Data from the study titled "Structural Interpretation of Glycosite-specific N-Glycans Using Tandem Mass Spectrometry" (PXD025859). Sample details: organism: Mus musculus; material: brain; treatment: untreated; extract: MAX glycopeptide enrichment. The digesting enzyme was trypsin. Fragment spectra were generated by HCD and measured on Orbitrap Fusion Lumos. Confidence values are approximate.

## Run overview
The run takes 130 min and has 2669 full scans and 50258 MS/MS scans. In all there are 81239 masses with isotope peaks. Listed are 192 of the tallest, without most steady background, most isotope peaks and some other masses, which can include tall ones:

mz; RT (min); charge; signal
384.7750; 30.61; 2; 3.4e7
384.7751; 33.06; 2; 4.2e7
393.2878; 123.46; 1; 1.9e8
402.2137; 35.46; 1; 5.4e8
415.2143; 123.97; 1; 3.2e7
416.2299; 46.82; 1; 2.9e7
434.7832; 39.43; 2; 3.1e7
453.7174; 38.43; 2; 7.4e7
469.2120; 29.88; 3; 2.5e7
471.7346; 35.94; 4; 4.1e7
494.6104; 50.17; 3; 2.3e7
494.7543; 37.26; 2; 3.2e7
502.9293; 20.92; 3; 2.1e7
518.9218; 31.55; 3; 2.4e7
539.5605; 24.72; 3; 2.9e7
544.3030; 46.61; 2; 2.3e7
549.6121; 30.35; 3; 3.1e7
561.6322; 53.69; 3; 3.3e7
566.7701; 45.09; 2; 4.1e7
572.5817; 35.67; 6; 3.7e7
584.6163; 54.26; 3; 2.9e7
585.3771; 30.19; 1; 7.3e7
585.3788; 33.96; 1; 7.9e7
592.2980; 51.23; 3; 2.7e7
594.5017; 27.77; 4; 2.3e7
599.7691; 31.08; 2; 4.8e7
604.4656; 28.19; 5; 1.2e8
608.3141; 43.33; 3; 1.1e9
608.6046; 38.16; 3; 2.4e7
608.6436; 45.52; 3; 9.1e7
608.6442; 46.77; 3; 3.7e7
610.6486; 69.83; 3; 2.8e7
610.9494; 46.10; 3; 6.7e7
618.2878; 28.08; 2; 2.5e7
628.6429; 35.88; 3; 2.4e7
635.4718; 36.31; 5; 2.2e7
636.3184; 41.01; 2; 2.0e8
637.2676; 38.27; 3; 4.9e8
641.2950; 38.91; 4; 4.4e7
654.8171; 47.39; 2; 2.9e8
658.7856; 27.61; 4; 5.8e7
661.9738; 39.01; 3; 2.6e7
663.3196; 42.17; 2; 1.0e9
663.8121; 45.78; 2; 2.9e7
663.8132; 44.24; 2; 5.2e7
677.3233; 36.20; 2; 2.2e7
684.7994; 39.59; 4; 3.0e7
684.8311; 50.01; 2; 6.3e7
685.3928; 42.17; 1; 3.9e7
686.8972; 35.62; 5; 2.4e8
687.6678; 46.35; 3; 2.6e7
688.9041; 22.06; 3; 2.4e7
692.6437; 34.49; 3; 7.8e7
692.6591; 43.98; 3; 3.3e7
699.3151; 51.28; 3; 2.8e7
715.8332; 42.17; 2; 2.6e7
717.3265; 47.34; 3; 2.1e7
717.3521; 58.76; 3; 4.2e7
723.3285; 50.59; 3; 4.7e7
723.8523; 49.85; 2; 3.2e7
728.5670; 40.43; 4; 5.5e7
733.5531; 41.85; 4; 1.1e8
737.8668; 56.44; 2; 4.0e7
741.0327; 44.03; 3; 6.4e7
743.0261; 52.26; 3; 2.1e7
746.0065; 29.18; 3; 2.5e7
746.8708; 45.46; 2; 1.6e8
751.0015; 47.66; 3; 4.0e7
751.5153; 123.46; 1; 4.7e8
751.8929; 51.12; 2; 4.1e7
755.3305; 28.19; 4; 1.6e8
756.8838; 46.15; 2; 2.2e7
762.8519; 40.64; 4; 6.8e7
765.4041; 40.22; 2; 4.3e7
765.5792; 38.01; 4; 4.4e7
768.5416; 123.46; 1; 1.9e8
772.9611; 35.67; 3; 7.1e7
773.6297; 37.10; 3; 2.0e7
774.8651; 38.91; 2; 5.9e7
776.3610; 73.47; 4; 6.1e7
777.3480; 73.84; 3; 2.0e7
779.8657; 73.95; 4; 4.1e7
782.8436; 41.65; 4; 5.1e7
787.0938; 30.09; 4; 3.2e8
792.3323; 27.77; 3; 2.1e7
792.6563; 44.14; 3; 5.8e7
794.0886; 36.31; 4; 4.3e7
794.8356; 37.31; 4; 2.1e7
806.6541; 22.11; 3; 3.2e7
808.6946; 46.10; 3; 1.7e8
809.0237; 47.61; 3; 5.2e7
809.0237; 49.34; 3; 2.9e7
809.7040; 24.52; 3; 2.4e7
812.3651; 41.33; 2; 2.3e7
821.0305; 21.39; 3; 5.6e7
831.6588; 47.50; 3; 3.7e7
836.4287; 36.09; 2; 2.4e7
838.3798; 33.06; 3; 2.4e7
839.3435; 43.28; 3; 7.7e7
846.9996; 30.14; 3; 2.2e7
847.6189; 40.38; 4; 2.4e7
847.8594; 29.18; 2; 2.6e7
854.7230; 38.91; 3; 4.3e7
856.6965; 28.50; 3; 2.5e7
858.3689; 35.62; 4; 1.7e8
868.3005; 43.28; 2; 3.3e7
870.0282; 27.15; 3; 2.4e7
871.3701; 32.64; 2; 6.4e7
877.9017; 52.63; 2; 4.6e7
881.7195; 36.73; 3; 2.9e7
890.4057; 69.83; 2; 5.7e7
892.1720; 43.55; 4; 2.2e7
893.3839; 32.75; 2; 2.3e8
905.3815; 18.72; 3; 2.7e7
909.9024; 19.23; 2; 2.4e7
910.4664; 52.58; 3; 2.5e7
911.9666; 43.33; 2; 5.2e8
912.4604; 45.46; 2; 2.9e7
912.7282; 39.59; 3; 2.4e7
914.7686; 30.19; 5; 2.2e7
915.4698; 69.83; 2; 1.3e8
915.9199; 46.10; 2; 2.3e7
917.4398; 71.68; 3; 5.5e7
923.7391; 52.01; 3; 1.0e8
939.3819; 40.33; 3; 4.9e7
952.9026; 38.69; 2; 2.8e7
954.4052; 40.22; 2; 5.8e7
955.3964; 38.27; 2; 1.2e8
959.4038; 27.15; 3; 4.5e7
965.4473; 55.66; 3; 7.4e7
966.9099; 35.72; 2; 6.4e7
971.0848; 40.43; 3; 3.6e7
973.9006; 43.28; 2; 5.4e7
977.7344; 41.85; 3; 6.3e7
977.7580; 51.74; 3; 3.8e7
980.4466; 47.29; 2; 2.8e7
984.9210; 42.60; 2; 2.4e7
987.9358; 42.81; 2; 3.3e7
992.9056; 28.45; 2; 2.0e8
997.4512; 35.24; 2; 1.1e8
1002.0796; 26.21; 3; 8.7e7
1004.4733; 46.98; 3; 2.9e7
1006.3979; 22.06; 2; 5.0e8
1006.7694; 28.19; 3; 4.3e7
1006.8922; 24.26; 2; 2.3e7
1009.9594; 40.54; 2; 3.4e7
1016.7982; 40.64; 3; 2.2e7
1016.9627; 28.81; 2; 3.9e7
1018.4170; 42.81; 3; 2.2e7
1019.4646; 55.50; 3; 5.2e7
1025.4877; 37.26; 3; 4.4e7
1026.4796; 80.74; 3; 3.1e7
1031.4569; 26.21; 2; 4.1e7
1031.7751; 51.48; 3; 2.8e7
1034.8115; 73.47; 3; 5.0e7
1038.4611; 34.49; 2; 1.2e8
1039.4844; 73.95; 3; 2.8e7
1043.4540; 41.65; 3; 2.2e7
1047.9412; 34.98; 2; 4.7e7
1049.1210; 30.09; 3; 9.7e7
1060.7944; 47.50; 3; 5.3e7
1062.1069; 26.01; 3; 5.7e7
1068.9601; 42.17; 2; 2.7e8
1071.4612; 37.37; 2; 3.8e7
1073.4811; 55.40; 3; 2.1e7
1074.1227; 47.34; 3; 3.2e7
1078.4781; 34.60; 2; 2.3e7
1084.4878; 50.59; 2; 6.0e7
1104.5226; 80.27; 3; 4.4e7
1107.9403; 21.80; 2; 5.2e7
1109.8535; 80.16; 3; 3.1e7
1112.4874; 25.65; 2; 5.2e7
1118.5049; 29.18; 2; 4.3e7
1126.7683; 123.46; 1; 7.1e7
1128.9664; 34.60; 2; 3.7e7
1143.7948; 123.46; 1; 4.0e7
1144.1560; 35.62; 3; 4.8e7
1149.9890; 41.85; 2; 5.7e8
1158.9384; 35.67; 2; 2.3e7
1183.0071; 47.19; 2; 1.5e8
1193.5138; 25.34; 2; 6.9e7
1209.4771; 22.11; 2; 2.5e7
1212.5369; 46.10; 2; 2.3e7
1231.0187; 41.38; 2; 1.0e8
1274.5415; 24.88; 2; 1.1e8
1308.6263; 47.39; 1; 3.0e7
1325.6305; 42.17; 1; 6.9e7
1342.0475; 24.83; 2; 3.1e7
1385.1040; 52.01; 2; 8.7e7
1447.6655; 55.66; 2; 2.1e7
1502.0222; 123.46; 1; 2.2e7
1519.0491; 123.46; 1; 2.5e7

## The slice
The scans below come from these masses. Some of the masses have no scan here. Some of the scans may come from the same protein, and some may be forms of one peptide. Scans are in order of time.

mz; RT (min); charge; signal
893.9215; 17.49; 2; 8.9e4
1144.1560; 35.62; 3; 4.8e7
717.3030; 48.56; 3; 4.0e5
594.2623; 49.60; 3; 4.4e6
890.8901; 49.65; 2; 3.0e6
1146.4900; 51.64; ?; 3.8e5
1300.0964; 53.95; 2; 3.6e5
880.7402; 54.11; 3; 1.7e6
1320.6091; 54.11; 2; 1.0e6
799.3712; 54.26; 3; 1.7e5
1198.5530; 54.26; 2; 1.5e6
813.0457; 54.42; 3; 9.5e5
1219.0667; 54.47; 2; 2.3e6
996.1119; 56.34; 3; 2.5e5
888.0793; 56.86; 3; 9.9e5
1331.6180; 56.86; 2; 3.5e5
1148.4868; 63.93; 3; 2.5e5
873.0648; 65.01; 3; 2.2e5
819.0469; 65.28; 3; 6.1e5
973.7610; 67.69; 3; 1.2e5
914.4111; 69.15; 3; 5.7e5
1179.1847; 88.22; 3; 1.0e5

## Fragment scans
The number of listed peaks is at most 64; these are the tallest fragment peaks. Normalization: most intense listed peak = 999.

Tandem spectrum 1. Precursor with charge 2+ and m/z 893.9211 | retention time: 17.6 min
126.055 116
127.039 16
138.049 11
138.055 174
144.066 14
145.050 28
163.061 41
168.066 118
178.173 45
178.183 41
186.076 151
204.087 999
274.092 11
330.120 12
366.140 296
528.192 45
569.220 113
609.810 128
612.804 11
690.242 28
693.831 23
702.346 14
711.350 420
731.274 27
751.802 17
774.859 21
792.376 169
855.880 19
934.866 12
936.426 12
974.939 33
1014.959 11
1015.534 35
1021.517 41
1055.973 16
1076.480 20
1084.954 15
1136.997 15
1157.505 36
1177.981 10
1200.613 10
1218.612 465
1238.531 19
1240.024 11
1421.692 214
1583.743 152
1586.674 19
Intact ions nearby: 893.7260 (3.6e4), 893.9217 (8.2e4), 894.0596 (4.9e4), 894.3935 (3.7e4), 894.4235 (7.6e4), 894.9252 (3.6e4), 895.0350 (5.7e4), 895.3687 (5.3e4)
Proposed sequence: not identified

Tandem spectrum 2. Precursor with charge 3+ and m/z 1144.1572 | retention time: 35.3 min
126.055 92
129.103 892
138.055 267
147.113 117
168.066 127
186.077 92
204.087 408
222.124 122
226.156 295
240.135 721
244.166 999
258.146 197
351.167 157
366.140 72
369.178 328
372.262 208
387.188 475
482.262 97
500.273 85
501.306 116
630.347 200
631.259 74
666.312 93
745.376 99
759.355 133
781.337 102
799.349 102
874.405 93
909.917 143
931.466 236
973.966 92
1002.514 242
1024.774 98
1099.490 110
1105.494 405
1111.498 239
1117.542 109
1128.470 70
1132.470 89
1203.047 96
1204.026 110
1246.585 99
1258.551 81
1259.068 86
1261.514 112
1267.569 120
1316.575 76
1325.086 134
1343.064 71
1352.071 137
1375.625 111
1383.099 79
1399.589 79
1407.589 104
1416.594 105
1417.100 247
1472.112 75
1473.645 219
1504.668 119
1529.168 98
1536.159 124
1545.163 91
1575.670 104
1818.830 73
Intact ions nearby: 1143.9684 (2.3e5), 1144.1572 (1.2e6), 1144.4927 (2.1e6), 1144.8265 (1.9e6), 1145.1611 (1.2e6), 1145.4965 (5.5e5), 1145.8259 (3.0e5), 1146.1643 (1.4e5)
Proposed sequence: LLC(+57.02)QEETPEATEDERDEERGGMEAMESC(+57.02)K as its M+1 isotope - 20% or (+42.01)-MAEVPELASEM(+15.99)M(+15.99)AYYSGNEDDLFFEADGPK - 10% or anything else - 70%
Different peptides fit this precursor.
Fragment ions for the first candidate: 129.103 (y1-18) | 147.113 (y1) | 874.405 (b7)

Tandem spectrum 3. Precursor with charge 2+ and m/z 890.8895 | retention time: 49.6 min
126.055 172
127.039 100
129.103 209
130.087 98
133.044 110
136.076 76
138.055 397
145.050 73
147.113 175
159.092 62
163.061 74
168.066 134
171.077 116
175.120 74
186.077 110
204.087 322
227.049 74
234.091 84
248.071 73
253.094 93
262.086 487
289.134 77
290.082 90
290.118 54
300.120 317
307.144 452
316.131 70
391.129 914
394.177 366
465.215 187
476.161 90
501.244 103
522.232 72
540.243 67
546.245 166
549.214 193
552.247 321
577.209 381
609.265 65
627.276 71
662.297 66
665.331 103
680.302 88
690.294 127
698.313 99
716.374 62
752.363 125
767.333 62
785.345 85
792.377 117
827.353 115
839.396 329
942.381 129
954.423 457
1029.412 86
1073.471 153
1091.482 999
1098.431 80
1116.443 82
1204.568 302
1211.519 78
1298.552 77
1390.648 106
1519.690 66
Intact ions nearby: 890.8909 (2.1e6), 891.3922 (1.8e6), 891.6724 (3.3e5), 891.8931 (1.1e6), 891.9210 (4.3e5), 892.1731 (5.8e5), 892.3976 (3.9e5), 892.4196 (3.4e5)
Proposed sequence: TC(+57.02)EWIHDSSLSASC(+57.02)K - 99%
From: Prosaposin (Psap, Q61207)
Fragment ions: 1091.482 (y10) | 391.129 (b3) | 262.086 (b2) | 954.423 (y9) | 307.144 (y2) | 577.209 (b4) | 394.177 (y3) | 839.396 (y8) | 552.247 (y5) | 1204.568 (y11) | 129.103 (y1-18) | 549.214 (a4) | 465.215 (y4) | 147.113 (y1) | 546.245 (y10^2+) | 1073.471 (y10-18) | 942.381 (b7) | 690.294 (b5) | 752.363 (y7) | 827.353 (b6) | 133.044 (immonium C(cam)) | 1390.648 (y12) | 665.331 (y6) | 130.087 (y1-17) | 253.094 (int HD) | 290.082 (int C(+57.02)E) | 476.161 (int C(+57.02)EW) | 1029.412 (b8) | 234.091 (a2) | 1116.443 (b9) | 1098.431 (b9-18) | 1211.519 (b10-18) | 1298.552 (b11-18) | 289.134 (y2-18) | 248.071 (int SC(+57.02)) | 316.131 (int EW) | 662.297 (a5) | 1519.690 (y13) | 159.092 (immonium W) | 290.118 (y2-17)

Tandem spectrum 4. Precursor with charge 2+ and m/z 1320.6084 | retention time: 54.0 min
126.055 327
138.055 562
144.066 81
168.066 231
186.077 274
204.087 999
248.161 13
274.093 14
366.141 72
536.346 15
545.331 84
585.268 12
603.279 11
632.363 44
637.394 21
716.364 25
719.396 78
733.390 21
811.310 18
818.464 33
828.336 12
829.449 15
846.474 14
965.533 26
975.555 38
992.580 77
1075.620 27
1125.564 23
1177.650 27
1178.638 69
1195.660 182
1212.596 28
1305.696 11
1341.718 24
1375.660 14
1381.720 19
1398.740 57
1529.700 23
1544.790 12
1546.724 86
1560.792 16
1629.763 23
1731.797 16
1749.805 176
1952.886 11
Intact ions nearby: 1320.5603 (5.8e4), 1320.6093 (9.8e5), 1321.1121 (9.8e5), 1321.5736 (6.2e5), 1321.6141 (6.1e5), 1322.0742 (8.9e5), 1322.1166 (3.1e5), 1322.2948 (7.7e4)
Proposed sequence: QNITYLLK, glycosylated (about 1648 Da of glycan, composition uncertain) - 90%
From: Oligodendrocyte-myelin glycoprotein (Omg, Q63912)
Fragment ions: 204.087 (HexNAc oxonium) | 138.055 (HexNAc fragment oxonium) | 186.077 (HexNAc-H2O oxonium) | 168.066 (HexNAc-2H2O oxonium) | 1195.660 (Y1) | 144.066 (HexNAc fragment oxonium) | 992.580 (Y0) | 366.141 (HexHexNAc oxonium) | 1398.740 (Y2) | 716.364 (b6-17) | 1341.718 (Y1+Fuc) | 733.390 (b6) | 637.394 (y5) | 1560.792 (Y3) | 829.449 (b7-17) | 536.346 (y4) | 846.474 (b7) | 1544.790 (Y2+Fuc) | 603.279 (b5-17)

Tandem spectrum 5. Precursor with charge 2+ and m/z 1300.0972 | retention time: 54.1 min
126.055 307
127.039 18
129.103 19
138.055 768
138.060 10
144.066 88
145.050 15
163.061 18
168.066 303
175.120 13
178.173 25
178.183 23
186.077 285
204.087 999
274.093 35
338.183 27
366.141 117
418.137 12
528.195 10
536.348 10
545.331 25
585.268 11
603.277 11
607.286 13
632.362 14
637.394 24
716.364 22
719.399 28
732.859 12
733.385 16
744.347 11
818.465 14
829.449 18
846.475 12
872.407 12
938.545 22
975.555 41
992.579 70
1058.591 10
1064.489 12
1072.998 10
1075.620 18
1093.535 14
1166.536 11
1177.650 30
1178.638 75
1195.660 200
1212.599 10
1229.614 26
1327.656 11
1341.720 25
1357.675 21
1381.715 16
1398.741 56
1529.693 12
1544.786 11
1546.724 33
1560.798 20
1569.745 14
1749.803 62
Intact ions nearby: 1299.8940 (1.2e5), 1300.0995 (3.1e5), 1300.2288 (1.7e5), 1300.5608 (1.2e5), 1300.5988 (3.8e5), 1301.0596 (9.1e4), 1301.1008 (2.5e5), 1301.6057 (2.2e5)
Proposed sequence: QNITYLLK, glycosylated (about 1607 Da of glycan, composition uncertain) - 90%
From: Oligodendrocyte-myelin glycoprotein (Omg, Q63912)
Fragment ions: 204.087 (HexNAc oxonium) | 138.055 (HexNAc fragment oxonium) | 168.066 (HexNAc-2H2O oxonium) | 186.077 (HexNAc-H2O oxonium) | 1195.660 (Y1) | 366.141 (HexHexNAc oxonium) | 144.066 (HexNAc fragment oxonium) | 992.579 (Y0) | 1398.741 (Y2) | 338.183 (b3-18) | 1341.720 (Y1+Fuc) | 637.394 (y5) | 716.364 (b6-17) | 1560.798 (Y3) | 129.103 (y1-18) | 829.449 (b7-17) | 733.385 (b6) | 846.475 (b7) | 603.277 (b5-17) | 1544.786 (Y2+Fuc) | 528.195 (Hex2HexNAc oxonium) | 536.348 (y4)

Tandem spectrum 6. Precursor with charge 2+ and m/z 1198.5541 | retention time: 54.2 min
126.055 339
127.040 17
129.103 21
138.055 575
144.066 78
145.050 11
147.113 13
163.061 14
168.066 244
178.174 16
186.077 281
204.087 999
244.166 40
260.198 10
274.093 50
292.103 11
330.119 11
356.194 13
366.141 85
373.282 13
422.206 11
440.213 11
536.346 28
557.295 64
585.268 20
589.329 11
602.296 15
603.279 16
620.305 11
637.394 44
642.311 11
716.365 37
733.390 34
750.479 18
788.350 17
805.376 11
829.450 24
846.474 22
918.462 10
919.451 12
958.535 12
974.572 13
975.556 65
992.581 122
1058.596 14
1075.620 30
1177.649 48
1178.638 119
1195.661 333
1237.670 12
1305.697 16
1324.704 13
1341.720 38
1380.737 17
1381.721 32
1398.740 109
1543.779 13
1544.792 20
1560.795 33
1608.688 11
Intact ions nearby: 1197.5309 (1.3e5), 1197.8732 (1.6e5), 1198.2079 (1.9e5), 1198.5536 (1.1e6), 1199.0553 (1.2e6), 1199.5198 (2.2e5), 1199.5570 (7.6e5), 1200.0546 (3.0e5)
Proposed sequence: QNITYLLK plus an N-glycan near 1404 Da; its composition is open - 90%
From: Oligodendrocyte-myelin glycoprotein (Omg, Q63912)
Fragment ions: 204.087 (HexNAc oxonium) | 138.055 (HexNAc fragment oxonium) | 1195.661 (Y1) | 186.077 (HexNAc-H2O oxonium) | 168.066 (HexNAc-2H2O oxonium) | 992.581 (Y0) | 1398.740 (Y2) | 366.141 (HexHexNAc oxonium) | 144.066 (HexNAc fragment oxonium) | 637.394 (y5) | 1341.720 (Y1+Fuc) | 716.365 (b6-17) | 733.390 (b6) | 1560.795 (Y3) | 536.346 (y4) | 829.450 (b7-17) | 846.474 (b7) | 129.103 (y1-18) | 1544.792 (Y2+Fuc) | 750.479 (y6) | 603.279 (b5-17) | 602.296 (b5-18) | 373.282 (y3) | 356.194 (b3) | 147.113 (y1) | 620.305 (b5) | 440.213 (b4-17) | 260.198 (y2)

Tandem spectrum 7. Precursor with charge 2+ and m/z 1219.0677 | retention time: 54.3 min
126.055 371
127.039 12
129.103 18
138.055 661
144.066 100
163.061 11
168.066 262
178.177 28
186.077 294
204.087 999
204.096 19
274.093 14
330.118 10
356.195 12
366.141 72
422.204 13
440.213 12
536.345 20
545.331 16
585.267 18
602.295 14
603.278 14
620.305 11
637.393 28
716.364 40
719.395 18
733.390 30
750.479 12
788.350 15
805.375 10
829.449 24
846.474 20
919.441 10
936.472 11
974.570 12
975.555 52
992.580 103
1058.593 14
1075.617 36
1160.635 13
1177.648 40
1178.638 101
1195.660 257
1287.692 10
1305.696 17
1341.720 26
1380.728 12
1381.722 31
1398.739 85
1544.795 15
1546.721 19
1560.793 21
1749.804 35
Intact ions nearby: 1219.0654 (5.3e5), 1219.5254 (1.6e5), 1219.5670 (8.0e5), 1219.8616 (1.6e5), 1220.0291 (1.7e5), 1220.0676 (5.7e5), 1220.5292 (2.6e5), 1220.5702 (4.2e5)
Proposed sequence: QN(+1444.53)ITYLLK - 90%
From: Oligodendrocyte-myelin glycoprotein (Omg, Q63912)
Fragment ions: 204.087 (HexNAc oxonium) | 138.055 (HexNAc fragment oxonium) | 186.077 (HexNAc-H2O oxonium) | 168.066 (HexNAc-2H2O oxonium) | 1195.660 (Y1) | 992.580 (Y0) | 144.066 (HexNAc fragment oxonium) | 1398.739 (Y2) | 366.141 (HexHexNAc oxonium) | 716.364 (b6-17) | 733.390 (b6) | 637.393 (y5) | 1341.720 (Y1+Fuc) | 829.449 (b7-17) | 1560.793 (Y3) | 536.345 (y4) | 846.474 (b7) | 129.103 (y1-18) | 1544.795 (Y2+Fuc) | 603.278 (b5-17) | 602.295 (b5-18) | 356.195 (b3) | 750.479 (y6) | 440.213 (b4-17) | 620.305 (b5)

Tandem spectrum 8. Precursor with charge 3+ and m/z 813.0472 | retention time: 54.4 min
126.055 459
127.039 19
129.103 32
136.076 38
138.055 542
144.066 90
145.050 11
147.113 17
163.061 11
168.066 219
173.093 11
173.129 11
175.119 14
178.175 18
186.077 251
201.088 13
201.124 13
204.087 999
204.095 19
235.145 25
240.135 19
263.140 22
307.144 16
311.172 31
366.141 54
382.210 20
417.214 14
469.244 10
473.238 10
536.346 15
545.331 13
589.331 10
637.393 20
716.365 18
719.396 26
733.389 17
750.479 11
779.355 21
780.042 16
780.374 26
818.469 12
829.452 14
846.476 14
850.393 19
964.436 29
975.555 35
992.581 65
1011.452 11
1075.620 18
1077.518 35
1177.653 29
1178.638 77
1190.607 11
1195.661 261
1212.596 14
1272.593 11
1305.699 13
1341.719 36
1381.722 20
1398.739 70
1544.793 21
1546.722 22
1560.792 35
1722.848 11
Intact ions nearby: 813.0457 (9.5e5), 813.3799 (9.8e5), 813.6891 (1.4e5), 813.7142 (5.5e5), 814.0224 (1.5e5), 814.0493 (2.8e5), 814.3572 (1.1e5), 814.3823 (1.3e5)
Proposed sequence: QN(+1444.53)ITYLLK - 90%
From: Oligodendrocyte-myelin glycoprotein (Omg, Q63912)
Fragment ions: 204.087 (HexNAc oxonium) | 138.055 (HexNAc fragment oxonium) | 1195.661 (Y1) | 186.077 (HexNAc-H2O oxonium) | 168.066 (HexNAc-2H2O oxonium) | 144.066 (HexNAc fragment oxonium) | 1398.739 (Y2) | 992.581 (Y0) | 366.141 (HexHexNAc oxonium) | 136.076 (immonium Y) | 1341.719 (Y1+Fuc) | 1560.792 (Y3) | 129.103 (y1-18) | 1544.793 (Y2+Fuc) | 637.393 (y5) | 716.365 (b6-17) | 147.113 (y1) | 733.389 (b6) | 536.346 (y4) | 846.476 (b7) | 829.452 (b7-17) | 750.479 (y6) | 1722.848 (Y4)

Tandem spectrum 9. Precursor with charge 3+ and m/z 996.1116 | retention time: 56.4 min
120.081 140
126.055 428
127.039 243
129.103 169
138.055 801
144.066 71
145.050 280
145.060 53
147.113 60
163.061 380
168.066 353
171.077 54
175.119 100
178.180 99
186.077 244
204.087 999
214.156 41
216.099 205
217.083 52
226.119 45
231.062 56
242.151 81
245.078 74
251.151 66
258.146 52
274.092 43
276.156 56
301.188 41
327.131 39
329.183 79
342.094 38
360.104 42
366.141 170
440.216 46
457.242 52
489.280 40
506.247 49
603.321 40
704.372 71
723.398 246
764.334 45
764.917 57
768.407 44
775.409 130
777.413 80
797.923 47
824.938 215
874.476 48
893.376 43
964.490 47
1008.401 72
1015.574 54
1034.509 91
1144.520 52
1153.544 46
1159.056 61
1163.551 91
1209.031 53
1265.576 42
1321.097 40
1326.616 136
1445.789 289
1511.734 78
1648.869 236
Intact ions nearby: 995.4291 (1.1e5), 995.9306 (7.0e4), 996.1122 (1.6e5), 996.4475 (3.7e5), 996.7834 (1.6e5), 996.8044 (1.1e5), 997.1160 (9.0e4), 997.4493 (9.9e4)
Proposed sequence: N(+1540.53)STKEEILAALEK - 90%
From: Prosaposin (Psap, Q61207)
Fragment ions: 204.087 (HexNAc oxonium) | 138.055 (HexNAc fragment oxonium) | 168.066 (HexNAc-2H2O oxonium) | 1445.789 (Y0) | 723.398 (Y0^2+) | 186.077 (HexNAc-H2O oxonium) | 1648.869 (Y1) | 824.938 (Y1^2+) | 366.141 (HexHexNAc oxonium) | 129.103 (y1-18) | 144.066 (HexNAc fragment oxonium) | 147.113 (y1) | 276.156 (y2) | 1015.574 (y9) | 258.146 (y2-18)

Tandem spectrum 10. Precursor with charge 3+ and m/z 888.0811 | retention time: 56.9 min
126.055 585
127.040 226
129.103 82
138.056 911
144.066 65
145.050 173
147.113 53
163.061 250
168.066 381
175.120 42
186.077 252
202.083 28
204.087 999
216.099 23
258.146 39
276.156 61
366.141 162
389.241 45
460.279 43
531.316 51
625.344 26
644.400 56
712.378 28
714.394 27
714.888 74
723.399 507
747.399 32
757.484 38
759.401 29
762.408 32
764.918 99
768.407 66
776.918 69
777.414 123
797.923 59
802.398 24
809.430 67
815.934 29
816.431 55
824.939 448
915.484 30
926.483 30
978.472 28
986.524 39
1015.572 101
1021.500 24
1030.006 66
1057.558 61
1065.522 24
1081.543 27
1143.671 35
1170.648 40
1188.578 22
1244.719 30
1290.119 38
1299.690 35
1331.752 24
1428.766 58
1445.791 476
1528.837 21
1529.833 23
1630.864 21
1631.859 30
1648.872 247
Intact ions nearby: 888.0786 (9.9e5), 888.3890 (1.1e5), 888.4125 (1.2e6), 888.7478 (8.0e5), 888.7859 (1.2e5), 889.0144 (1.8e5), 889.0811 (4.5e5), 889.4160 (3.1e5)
Proposed sequence: NSTKEEILAALEK, glycosylated (about 1216 Da of glycan, composition uncertain) - 90%
From: Prosaposin (Psap, Q61207)
Fragment ions: 204.087 (HexNAc oxonium) | 138.056 (HexNAc fragment oxonium) | 723.399 (Y0^2+) | 1445.791 (Y0) | 824.939 (Y1^2+) | 168.066 (HexNAc-2H2O oxonium) | 186.077 (HexNAc-H2O oxonium) | 1648.872 (Y1) | 366.141 (HexHexNAc oxonium) | 1015.572 (y9) | 129.103 (y1-18) | 144.066 (HexNAc fragment oxonium) | 276.156 (y2) | 1057.558 (b10) | 644.400 (y6) | 147.113 (y1) | 531.316 (y5) | 389.241 (y3) | 460.279 (y4) | 1170.648 (b11) | 986.524 (b9) | 258.146 (y2-18) | 757.484 (y7) | 1143.671 (y10) | 1299.690 (b12) | 1244.719 (y11) | 926.483 (Y2^2+) | 915.484 (b8) | 202.083 (b2) | 802.398 (b7) | 1331.752 (y12)

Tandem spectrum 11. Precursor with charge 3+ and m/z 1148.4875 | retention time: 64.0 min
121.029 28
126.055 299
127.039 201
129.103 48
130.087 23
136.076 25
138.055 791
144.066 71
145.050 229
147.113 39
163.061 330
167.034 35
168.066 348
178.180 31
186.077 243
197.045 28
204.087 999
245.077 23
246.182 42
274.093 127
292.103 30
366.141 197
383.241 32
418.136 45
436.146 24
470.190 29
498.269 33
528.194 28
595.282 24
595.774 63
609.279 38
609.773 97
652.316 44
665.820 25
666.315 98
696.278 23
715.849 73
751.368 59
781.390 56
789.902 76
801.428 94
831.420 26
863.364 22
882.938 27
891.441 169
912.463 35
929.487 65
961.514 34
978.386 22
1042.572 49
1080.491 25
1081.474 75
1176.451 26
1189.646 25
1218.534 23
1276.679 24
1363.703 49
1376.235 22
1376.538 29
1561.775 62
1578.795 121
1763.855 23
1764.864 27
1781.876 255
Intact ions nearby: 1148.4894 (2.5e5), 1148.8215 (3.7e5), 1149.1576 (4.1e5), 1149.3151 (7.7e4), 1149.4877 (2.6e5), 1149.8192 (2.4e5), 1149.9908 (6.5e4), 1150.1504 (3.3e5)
Proposed sequence: TNSSFIQGFVDHVK carrying about 1865 Da of N-glycan of unsettled composition - 90%
From: Prosaposin (Psap, Q61207)
Fragment ions: 204.087 (HexNAc oxonium) | 138.055 (HexNAc fragment oxonium) | 168.066 (HexNAc-2H2O oxonium) | 1781.876 (Y1) | 186.077 (HexNAc-H2O oxonium) | 366.141 (HexHexNAc oxonium) | 891.441 (Y1^2+) | 1578.795 (Y0) | 801.428 (y7) | 789.902 (Y0^2+) | 144.066 (HexNAc fragment oxonium) | 929.487 (y8) | 1042.572 (y9) | 1363.703 (y12) | 129.103 (y1-18) | 246.182 (y2) | 147.113 (y1) | 912.463 (y8-17) | 498.269 (y4) | 383.241 (y3) | 528.194 (Hex2HexNAc oxonium) | 1189.646 (y10) | 1276.679 (y11) | 130.087 (y1-17)

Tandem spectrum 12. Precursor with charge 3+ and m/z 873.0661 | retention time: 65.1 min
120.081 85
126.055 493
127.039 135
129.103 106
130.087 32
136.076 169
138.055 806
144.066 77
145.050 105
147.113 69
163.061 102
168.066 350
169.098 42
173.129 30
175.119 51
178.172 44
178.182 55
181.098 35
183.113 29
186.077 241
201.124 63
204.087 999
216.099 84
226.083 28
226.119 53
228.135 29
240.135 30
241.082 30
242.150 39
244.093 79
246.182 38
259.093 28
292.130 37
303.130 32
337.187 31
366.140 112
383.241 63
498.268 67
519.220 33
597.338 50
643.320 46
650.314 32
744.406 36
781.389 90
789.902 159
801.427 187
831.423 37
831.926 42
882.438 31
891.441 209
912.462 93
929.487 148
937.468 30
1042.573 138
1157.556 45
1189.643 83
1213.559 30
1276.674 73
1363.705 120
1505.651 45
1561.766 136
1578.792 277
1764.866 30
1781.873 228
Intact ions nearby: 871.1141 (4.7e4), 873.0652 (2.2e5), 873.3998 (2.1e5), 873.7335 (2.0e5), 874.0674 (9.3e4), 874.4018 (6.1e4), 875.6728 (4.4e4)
Proposed sequence: TNSSFIQGFVDHVK carrying about 1038 Da of N-glycan of unsettled composition - 90%
From: Prosaposin (Psap, Q61207)
Fragment ions: 204.087 (HexNAc oxonium) | 138.055 (HexNAc fragment oxonium) | 168.066 (HexNAc-2H2O oxonium) | 1578.792 (Y0) | 186.077 (HexNAc-H2O oxonium) | 1781.873 (Y1) | 891.441 (Y1^2+) | 801.427 (y7) | 789.902 (Y0^2+) | 929.487 (y8) | 1042.573 (y9) | 1363.705 (y12) | 366.140 (HexHexNAc oxonium) | 129.103 (y1-18) | 912.462 (y8-17) | 120.081 (immonium F) | 216.099 (b2) | 1189.643 (y10) | 144.066 (HexNAc fragment oxonium) | 1276.674 (y11) | 147.113 (y1) | 498.268 (y4) | 383.241 (y3) | 597.338 (y5) | 643.320 (Y1+Fuc^3+) | 242.150 (int IQ) | 246.182 (y2) | 744.406 (y6) | 519.220 (b5-18) | 303.130 (b3) | 130.087 (y1-17) | 650.314 (b6)

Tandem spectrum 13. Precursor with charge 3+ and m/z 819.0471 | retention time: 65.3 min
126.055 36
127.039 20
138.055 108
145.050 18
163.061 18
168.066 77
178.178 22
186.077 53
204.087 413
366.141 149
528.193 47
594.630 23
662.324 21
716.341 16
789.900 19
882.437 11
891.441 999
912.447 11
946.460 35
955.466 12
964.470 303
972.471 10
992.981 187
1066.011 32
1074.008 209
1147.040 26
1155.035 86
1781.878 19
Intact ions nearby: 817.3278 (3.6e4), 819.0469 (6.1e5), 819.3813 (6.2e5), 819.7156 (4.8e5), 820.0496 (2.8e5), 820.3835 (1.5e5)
Proposed sequence: unidentified

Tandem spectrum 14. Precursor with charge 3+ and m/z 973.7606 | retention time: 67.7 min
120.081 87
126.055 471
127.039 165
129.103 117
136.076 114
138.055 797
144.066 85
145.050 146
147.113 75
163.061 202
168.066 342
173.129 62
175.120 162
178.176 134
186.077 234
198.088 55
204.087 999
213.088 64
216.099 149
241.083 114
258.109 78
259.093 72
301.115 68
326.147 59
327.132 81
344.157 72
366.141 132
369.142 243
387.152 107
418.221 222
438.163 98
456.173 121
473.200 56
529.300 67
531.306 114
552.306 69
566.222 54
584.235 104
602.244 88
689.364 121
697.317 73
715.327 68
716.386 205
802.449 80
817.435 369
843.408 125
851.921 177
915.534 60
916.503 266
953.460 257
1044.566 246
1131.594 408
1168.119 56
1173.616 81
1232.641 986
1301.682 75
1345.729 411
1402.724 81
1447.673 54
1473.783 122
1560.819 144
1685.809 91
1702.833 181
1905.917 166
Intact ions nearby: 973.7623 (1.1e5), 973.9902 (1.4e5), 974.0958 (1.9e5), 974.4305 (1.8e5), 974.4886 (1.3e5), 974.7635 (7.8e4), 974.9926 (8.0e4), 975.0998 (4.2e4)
Proposed sequence: DN(+1216.42)ATQEEILHYLEK - 90%
From: Prosaposin (Psap, Q61207)
Fragment ions: 204.087 (HexNAc oxonium) | 138.055 (HexNAc fragment oxonium) | 168.066 (HexNAc-2H2O oxonium) | 953.460 (Y1^2+) | 369.142 (int QEE-18) | 186.077 (HexNAc-H2O oxonium) | 1702.833 (Y0) | 851.921 (Y0^2+) | 1905.917 (Y1) | 366.141 (HexHexNAc oxonium) | 689.364 (y5) | 129.103 (y1-18) | 241.083 (int EE-18) | 136.076 (immonium Y) | 387.152 (int QEE) | 144.066 (HexNAc fragment oxonium) | 1402.724 (y11) | 1173.616 (y9) | 802.449 (y6) | 258.109 (int QE) | 1301.682 (y10) | 147.113 (y1) | 259.093 (int EE) | 552.306 (y4) | 301.115 (b3) | 915.534 (y7)

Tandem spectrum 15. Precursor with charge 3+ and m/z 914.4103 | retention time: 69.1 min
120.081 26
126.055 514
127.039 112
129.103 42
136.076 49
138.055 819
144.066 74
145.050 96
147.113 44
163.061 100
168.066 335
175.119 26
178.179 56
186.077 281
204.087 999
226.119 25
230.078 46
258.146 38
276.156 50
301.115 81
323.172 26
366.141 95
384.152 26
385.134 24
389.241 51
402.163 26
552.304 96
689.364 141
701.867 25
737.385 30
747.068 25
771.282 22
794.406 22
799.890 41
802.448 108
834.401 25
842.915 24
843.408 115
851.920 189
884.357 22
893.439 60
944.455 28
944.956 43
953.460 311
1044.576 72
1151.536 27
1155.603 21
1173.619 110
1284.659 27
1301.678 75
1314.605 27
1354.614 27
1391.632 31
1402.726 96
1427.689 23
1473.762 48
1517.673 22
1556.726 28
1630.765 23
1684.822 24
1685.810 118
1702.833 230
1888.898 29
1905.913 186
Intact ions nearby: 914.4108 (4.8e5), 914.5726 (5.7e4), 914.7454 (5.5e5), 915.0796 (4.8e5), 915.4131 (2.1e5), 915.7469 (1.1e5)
Proposed sequence: DNATQEEILHYLEK, glycosylated (about 1038 Da of glycan, composition uncertain) - 90%
From: Prosaposin (Psap, Q61207)
Fragment ions: 204.087 (HexNAc oxonium) | 138.055 (HexNAc fragment oxonium) | 168.066 (HexNAc-2H2O oxonium) | 953.460 (Y1^2+) | 186.077 (HexNAc-H2O oxonium) | 1702.833 (Y0) | 851.920 (Y0^2+) | 1905.913 (Y1) | 689.364 (y5) | 1173.619 (y9) | 802.448 (y6) | 552.304 (y4) | 1402.726 (y11) | 366.141 (HexHexNAc oxonium) | 301.115 (b3) | 1301.678 (y10) | 144.066 (HexNAc fragment oxonium) | 1044.576 (y8) | 389.241 (y3) | 276.156 (y2) | 136.076 (immonium Y) | 1473.762 (y12) | 230.078 (b2) | 147.113 (y1) | 129.103 (y1-18) | 258.146 (y2-18) | 737.385 (y12^2+) | 1556.726 (b13) | 1284.659 (y10-17) | 1314.605 (b11) | 1151.536 (b10) | 402.163 (b4) | 384.152 (b4-18) | 701.867 (y11^2+) | 385.134 (b4-17) | 1427.689 (b12) | 884.357 (b8-17) | 794.406 (y13^2+) | 771.282 (b7-17) | 1155.603 (y9-18)

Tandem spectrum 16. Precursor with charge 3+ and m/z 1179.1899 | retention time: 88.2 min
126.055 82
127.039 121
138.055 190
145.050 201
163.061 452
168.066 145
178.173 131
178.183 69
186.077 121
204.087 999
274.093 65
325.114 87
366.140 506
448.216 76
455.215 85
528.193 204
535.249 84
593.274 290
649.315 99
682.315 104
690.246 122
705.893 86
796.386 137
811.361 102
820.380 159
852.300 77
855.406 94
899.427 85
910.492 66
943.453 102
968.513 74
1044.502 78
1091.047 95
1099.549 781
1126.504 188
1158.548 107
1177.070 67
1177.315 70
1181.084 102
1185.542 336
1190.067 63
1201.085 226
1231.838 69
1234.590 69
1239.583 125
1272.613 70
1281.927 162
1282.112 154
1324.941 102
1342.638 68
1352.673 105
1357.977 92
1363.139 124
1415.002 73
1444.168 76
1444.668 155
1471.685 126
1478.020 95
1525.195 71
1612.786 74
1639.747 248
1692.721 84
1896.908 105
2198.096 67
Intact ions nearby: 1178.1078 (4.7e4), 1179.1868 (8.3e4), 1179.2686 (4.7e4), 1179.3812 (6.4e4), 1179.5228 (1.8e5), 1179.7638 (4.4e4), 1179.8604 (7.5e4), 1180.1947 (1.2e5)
Proposed sequence: TNN(+1540.53)ISILLSDLEFSDTGR - 90%
From: Sodium channel regulatory subunit beta-4 (Scn4b, Q7M729)
Fragment ions: 204.087 (HexNAc oxonium) | 1099.549 (Y1^2+) | 366.140 (HexHexNAc oxonium) | 1201.085 (Y2^2+) | 528.193 (Hex2HexNAc oxonium) | 138.055 (HexNAc fragment oxonium) | 1126.504 (y10) | 1444.668 (Y5^2+ 13C) | 1282.112 (Y3^2+) | 168.066 (HexNAc-2H2O oxonium) | 1239.583 (y11) | 1363.139 (Y4^2+) | 186.077 (HexNAc-H2O oxonium) | 1352.673 (y12) | 682.315 (y6) | 811.361 (y7) | 535.249 (y5) | 448.216 (y4) | 1444.168 (Y5^2+) | 2198.096 (Y1)

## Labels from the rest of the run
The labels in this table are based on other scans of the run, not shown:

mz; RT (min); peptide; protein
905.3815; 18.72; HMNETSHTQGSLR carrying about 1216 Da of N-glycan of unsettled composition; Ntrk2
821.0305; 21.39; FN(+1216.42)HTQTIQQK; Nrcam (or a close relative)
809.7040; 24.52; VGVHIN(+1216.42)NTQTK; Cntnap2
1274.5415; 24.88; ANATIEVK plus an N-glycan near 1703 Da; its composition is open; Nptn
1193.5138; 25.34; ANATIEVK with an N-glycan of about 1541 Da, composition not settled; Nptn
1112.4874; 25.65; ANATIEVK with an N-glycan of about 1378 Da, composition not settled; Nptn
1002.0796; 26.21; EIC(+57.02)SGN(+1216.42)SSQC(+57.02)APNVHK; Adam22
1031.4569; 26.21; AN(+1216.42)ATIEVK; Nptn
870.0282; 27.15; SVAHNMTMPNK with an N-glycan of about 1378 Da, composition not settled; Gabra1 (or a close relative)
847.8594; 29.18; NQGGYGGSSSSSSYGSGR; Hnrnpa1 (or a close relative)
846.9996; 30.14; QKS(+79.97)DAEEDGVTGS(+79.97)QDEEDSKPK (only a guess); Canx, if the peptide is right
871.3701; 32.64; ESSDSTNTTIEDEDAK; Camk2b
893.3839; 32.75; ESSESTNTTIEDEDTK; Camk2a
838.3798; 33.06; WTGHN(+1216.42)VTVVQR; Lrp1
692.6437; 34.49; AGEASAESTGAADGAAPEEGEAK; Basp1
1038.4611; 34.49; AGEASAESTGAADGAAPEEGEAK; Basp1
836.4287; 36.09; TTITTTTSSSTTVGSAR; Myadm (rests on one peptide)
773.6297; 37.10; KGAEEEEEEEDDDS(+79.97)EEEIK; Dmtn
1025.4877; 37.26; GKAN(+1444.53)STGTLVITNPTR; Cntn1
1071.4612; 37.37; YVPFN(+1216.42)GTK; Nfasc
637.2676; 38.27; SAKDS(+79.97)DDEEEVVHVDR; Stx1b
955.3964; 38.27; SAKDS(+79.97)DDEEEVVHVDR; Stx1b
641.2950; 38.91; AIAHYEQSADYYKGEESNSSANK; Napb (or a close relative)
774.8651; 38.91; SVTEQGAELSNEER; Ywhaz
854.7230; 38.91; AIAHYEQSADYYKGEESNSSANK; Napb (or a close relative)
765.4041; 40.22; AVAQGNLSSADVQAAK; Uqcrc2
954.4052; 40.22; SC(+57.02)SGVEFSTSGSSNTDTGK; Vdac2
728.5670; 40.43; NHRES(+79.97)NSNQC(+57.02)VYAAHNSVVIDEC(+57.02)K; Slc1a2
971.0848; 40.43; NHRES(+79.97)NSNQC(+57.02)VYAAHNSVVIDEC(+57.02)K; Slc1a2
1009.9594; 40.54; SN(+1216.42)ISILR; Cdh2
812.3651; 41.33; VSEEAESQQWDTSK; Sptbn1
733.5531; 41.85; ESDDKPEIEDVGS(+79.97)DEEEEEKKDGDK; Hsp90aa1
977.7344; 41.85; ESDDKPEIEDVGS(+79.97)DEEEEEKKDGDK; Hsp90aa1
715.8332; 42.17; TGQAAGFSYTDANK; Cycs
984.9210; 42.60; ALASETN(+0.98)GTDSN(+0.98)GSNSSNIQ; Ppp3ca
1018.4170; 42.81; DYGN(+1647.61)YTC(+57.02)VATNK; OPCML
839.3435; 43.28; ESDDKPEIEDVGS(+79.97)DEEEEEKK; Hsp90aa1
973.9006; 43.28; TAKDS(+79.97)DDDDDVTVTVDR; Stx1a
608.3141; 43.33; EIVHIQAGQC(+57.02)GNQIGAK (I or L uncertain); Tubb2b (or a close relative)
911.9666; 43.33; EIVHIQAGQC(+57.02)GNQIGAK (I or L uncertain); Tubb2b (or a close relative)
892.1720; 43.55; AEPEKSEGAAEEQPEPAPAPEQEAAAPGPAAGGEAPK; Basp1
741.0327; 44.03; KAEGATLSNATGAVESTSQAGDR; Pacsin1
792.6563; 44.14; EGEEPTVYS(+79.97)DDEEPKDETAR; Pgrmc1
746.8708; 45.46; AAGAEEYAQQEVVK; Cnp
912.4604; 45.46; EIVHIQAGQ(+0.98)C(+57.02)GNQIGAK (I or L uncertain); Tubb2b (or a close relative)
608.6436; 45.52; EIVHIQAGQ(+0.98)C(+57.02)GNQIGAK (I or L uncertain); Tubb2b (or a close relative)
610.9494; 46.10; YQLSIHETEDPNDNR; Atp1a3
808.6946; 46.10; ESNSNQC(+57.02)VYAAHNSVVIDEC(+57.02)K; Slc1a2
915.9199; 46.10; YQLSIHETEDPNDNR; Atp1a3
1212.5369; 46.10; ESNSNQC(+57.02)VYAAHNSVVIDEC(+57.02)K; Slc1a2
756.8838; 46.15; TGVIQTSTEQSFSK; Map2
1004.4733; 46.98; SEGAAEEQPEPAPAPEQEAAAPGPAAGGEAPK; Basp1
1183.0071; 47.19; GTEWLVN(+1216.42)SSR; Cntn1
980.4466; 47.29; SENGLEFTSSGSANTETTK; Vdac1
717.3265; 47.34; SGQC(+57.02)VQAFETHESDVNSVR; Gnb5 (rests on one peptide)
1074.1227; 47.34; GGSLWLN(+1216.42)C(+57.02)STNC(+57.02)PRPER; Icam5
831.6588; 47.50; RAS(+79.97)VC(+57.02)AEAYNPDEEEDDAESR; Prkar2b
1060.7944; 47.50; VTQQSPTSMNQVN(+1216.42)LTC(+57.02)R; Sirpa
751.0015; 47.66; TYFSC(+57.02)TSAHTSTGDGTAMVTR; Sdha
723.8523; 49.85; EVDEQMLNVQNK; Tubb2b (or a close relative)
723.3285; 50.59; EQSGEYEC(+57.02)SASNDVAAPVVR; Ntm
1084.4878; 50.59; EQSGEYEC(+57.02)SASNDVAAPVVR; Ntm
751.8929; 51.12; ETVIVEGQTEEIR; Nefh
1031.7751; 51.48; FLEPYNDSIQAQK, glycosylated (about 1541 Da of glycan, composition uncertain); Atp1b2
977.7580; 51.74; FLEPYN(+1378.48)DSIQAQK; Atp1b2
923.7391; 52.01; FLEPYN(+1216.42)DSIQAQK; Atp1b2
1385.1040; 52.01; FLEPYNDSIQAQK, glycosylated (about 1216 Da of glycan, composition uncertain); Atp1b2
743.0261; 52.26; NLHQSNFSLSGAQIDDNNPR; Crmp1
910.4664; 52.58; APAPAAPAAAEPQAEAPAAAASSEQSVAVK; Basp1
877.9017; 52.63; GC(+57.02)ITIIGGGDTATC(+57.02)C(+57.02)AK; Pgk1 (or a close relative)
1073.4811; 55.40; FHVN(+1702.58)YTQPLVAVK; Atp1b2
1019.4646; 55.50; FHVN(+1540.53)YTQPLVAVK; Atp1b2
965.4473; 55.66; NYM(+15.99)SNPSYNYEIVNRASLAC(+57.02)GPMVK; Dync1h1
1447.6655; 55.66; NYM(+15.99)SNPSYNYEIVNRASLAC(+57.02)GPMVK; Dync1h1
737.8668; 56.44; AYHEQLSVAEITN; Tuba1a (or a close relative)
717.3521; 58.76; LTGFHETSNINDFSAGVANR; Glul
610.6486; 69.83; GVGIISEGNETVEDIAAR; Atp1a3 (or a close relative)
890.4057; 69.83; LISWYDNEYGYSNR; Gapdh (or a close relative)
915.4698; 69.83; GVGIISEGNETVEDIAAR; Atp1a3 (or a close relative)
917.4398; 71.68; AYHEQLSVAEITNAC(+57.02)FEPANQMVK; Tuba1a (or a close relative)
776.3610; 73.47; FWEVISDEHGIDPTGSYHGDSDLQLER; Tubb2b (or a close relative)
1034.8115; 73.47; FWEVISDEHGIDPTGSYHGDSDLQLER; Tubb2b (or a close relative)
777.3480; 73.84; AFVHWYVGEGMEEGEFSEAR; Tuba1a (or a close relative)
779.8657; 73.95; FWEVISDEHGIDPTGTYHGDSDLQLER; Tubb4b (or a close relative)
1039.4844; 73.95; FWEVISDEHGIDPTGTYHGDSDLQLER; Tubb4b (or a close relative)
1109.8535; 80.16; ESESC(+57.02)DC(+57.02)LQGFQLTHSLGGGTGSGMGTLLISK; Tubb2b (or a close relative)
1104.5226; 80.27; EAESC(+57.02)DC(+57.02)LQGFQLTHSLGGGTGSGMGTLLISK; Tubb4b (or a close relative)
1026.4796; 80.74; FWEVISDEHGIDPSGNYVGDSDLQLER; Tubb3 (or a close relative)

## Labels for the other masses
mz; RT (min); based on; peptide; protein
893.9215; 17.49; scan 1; no label; -
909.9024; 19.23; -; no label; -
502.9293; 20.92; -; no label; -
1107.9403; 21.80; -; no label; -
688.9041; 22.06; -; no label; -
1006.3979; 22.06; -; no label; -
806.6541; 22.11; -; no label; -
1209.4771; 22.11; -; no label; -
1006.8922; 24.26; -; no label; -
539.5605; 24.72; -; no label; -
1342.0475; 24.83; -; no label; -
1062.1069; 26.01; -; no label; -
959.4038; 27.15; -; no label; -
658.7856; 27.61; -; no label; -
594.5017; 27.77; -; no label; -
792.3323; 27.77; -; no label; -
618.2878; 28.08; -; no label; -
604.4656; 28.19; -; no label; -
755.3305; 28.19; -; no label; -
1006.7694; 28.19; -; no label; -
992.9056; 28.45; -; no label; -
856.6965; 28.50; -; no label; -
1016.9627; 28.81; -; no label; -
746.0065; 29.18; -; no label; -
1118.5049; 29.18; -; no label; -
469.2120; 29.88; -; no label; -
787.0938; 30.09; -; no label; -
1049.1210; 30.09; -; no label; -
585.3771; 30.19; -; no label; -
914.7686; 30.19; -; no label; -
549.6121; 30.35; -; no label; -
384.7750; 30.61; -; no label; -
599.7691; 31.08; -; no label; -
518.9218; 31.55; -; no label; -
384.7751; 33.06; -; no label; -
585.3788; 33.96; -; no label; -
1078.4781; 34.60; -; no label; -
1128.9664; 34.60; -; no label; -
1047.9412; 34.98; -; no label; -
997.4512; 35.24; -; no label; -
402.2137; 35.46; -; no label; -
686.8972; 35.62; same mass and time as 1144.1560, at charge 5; LLC(+57.02)QEETPEATEDERDEERGGMEAMESC(+57.02)K as its M+1 isotope (only a guess); -
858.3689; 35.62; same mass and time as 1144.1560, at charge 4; LLC(+57.02)QEETPEATEDERDEERGGMEAMESC(+57.02)K as its M+1 isotope (only a guess); -
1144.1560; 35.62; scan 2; LLC(+57.02)QEETPEATEDERDEERGGMEAMESC(+57.02)K as its M+1 isotope (only a guess); -
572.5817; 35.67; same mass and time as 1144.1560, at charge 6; LLC(+57.02)QEETPEATEDERDEERGGMEAMESC(+57.02)K as its M+1 isotope (only a guess); -
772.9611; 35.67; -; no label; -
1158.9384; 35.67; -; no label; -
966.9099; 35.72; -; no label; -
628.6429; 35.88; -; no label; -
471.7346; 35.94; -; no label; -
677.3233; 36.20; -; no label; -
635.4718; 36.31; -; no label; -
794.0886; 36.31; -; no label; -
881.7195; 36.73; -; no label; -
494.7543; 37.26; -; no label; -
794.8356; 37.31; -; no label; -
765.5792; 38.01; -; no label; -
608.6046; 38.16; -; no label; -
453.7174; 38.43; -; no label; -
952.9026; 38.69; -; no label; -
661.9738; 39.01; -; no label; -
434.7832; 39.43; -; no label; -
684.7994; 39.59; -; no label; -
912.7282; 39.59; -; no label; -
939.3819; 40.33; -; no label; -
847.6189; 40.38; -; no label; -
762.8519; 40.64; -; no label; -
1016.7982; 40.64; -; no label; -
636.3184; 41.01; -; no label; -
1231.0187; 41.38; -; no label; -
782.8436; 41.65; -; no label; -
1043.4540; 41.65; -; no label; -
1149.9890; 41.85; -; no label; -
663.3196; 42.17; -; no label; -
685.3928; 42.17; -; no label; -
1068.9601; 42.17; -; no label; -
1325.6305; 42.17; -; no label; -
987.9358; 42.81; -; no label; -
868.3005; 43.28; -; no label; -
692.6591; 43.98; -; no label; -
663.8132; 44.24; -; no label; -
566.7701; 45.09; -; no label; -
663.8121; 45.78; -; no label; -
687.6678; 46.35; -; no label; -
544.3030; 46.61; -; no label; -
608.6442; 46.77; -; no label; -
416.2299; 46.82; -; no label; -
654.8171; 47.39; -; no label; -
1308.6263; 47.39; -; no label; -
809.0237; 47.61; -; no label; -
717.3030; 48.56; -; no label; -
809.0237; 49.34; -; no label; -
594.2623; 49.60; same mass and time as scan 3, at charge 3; TC(+57.02)EWIHDSSLSASC(+57.02)K; Psap
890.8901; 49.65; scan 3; TC(+57.02)EWIHDSSLSASC(+57.02)K; Psap
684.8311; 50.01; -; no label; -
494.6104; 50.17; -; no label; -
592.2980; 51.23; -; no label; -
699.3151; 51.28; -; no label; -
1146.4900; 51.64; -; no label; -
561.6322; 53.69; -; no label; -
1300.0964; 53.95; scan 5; QNITYLLK with an N-glycan of about 1607 Da, composition not settled; Omg
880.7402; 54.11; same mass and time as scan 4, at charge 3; QNITYLLK, glycosylated (about 1648 Da of glycan, composition uncertain); Omg
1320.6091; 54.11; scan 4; QNITYLLK with an N-glycan of about 1648 Da, composition not settled; Omg
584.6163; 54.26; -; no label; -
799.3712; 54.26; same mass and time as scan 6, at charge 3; QNITYLLK carrying about 1404 Da of N-glycan of unsettled composition; Omg
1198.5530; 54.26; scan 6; QNITYLLK carrying about 1404 Da of N-glycan of unsettled composition; Omg
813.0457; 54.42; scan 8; QN(+1444.53)ITYLLK; Omg
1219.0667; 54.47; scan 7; QN(+1444.53)ITYLLK; Omg
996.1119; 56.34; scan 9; N(+1540.53)STKEEILAALEK; Psap
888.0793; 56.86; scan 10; NSTKEEILAALEK with an N-glycan of about 1216 Da, composition not settled; Psap
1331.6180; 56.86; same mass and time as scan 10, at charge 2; NSTKEEILAALEK, glycosylated (about 1216 Da of glycan, composition uncertain); Psap
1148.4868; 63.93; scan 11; TNSSFIQGFVDHVK, glycosylated (about 1865 Da of glycan, composition uncertain); Psap
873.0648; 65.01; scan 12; TNSSFIQGFVDHVK plus an N-glycan near 1038 Da; its composition is open; Psap
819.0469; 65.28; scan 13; no label; -
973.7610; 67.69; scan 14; DN(+1216.42)ATQEEILHYLEK; Psap
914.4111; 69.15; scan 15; DNATQEEILHYLEK carrying about 1038 Da of N-glycan of unsettled composition; Psap
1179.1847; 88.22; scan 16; TNN(+1540.53)ISILLSDLEFSDTGR; Scn4b
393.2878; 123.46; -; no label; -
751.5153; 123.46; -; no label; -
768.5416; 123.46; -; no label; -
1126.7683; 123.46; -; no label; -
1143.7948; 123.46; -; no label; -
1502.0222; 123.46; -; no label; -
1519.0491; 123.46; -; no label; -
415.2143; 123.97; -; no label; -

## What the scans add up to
- Scans 3, 9, 10, 11, 12, 14 and 15: 4 peptides of Prosaposin (Psap, Q61207). These scans cover residues 79-107, 213-226 and 459-471 of its 557 residues.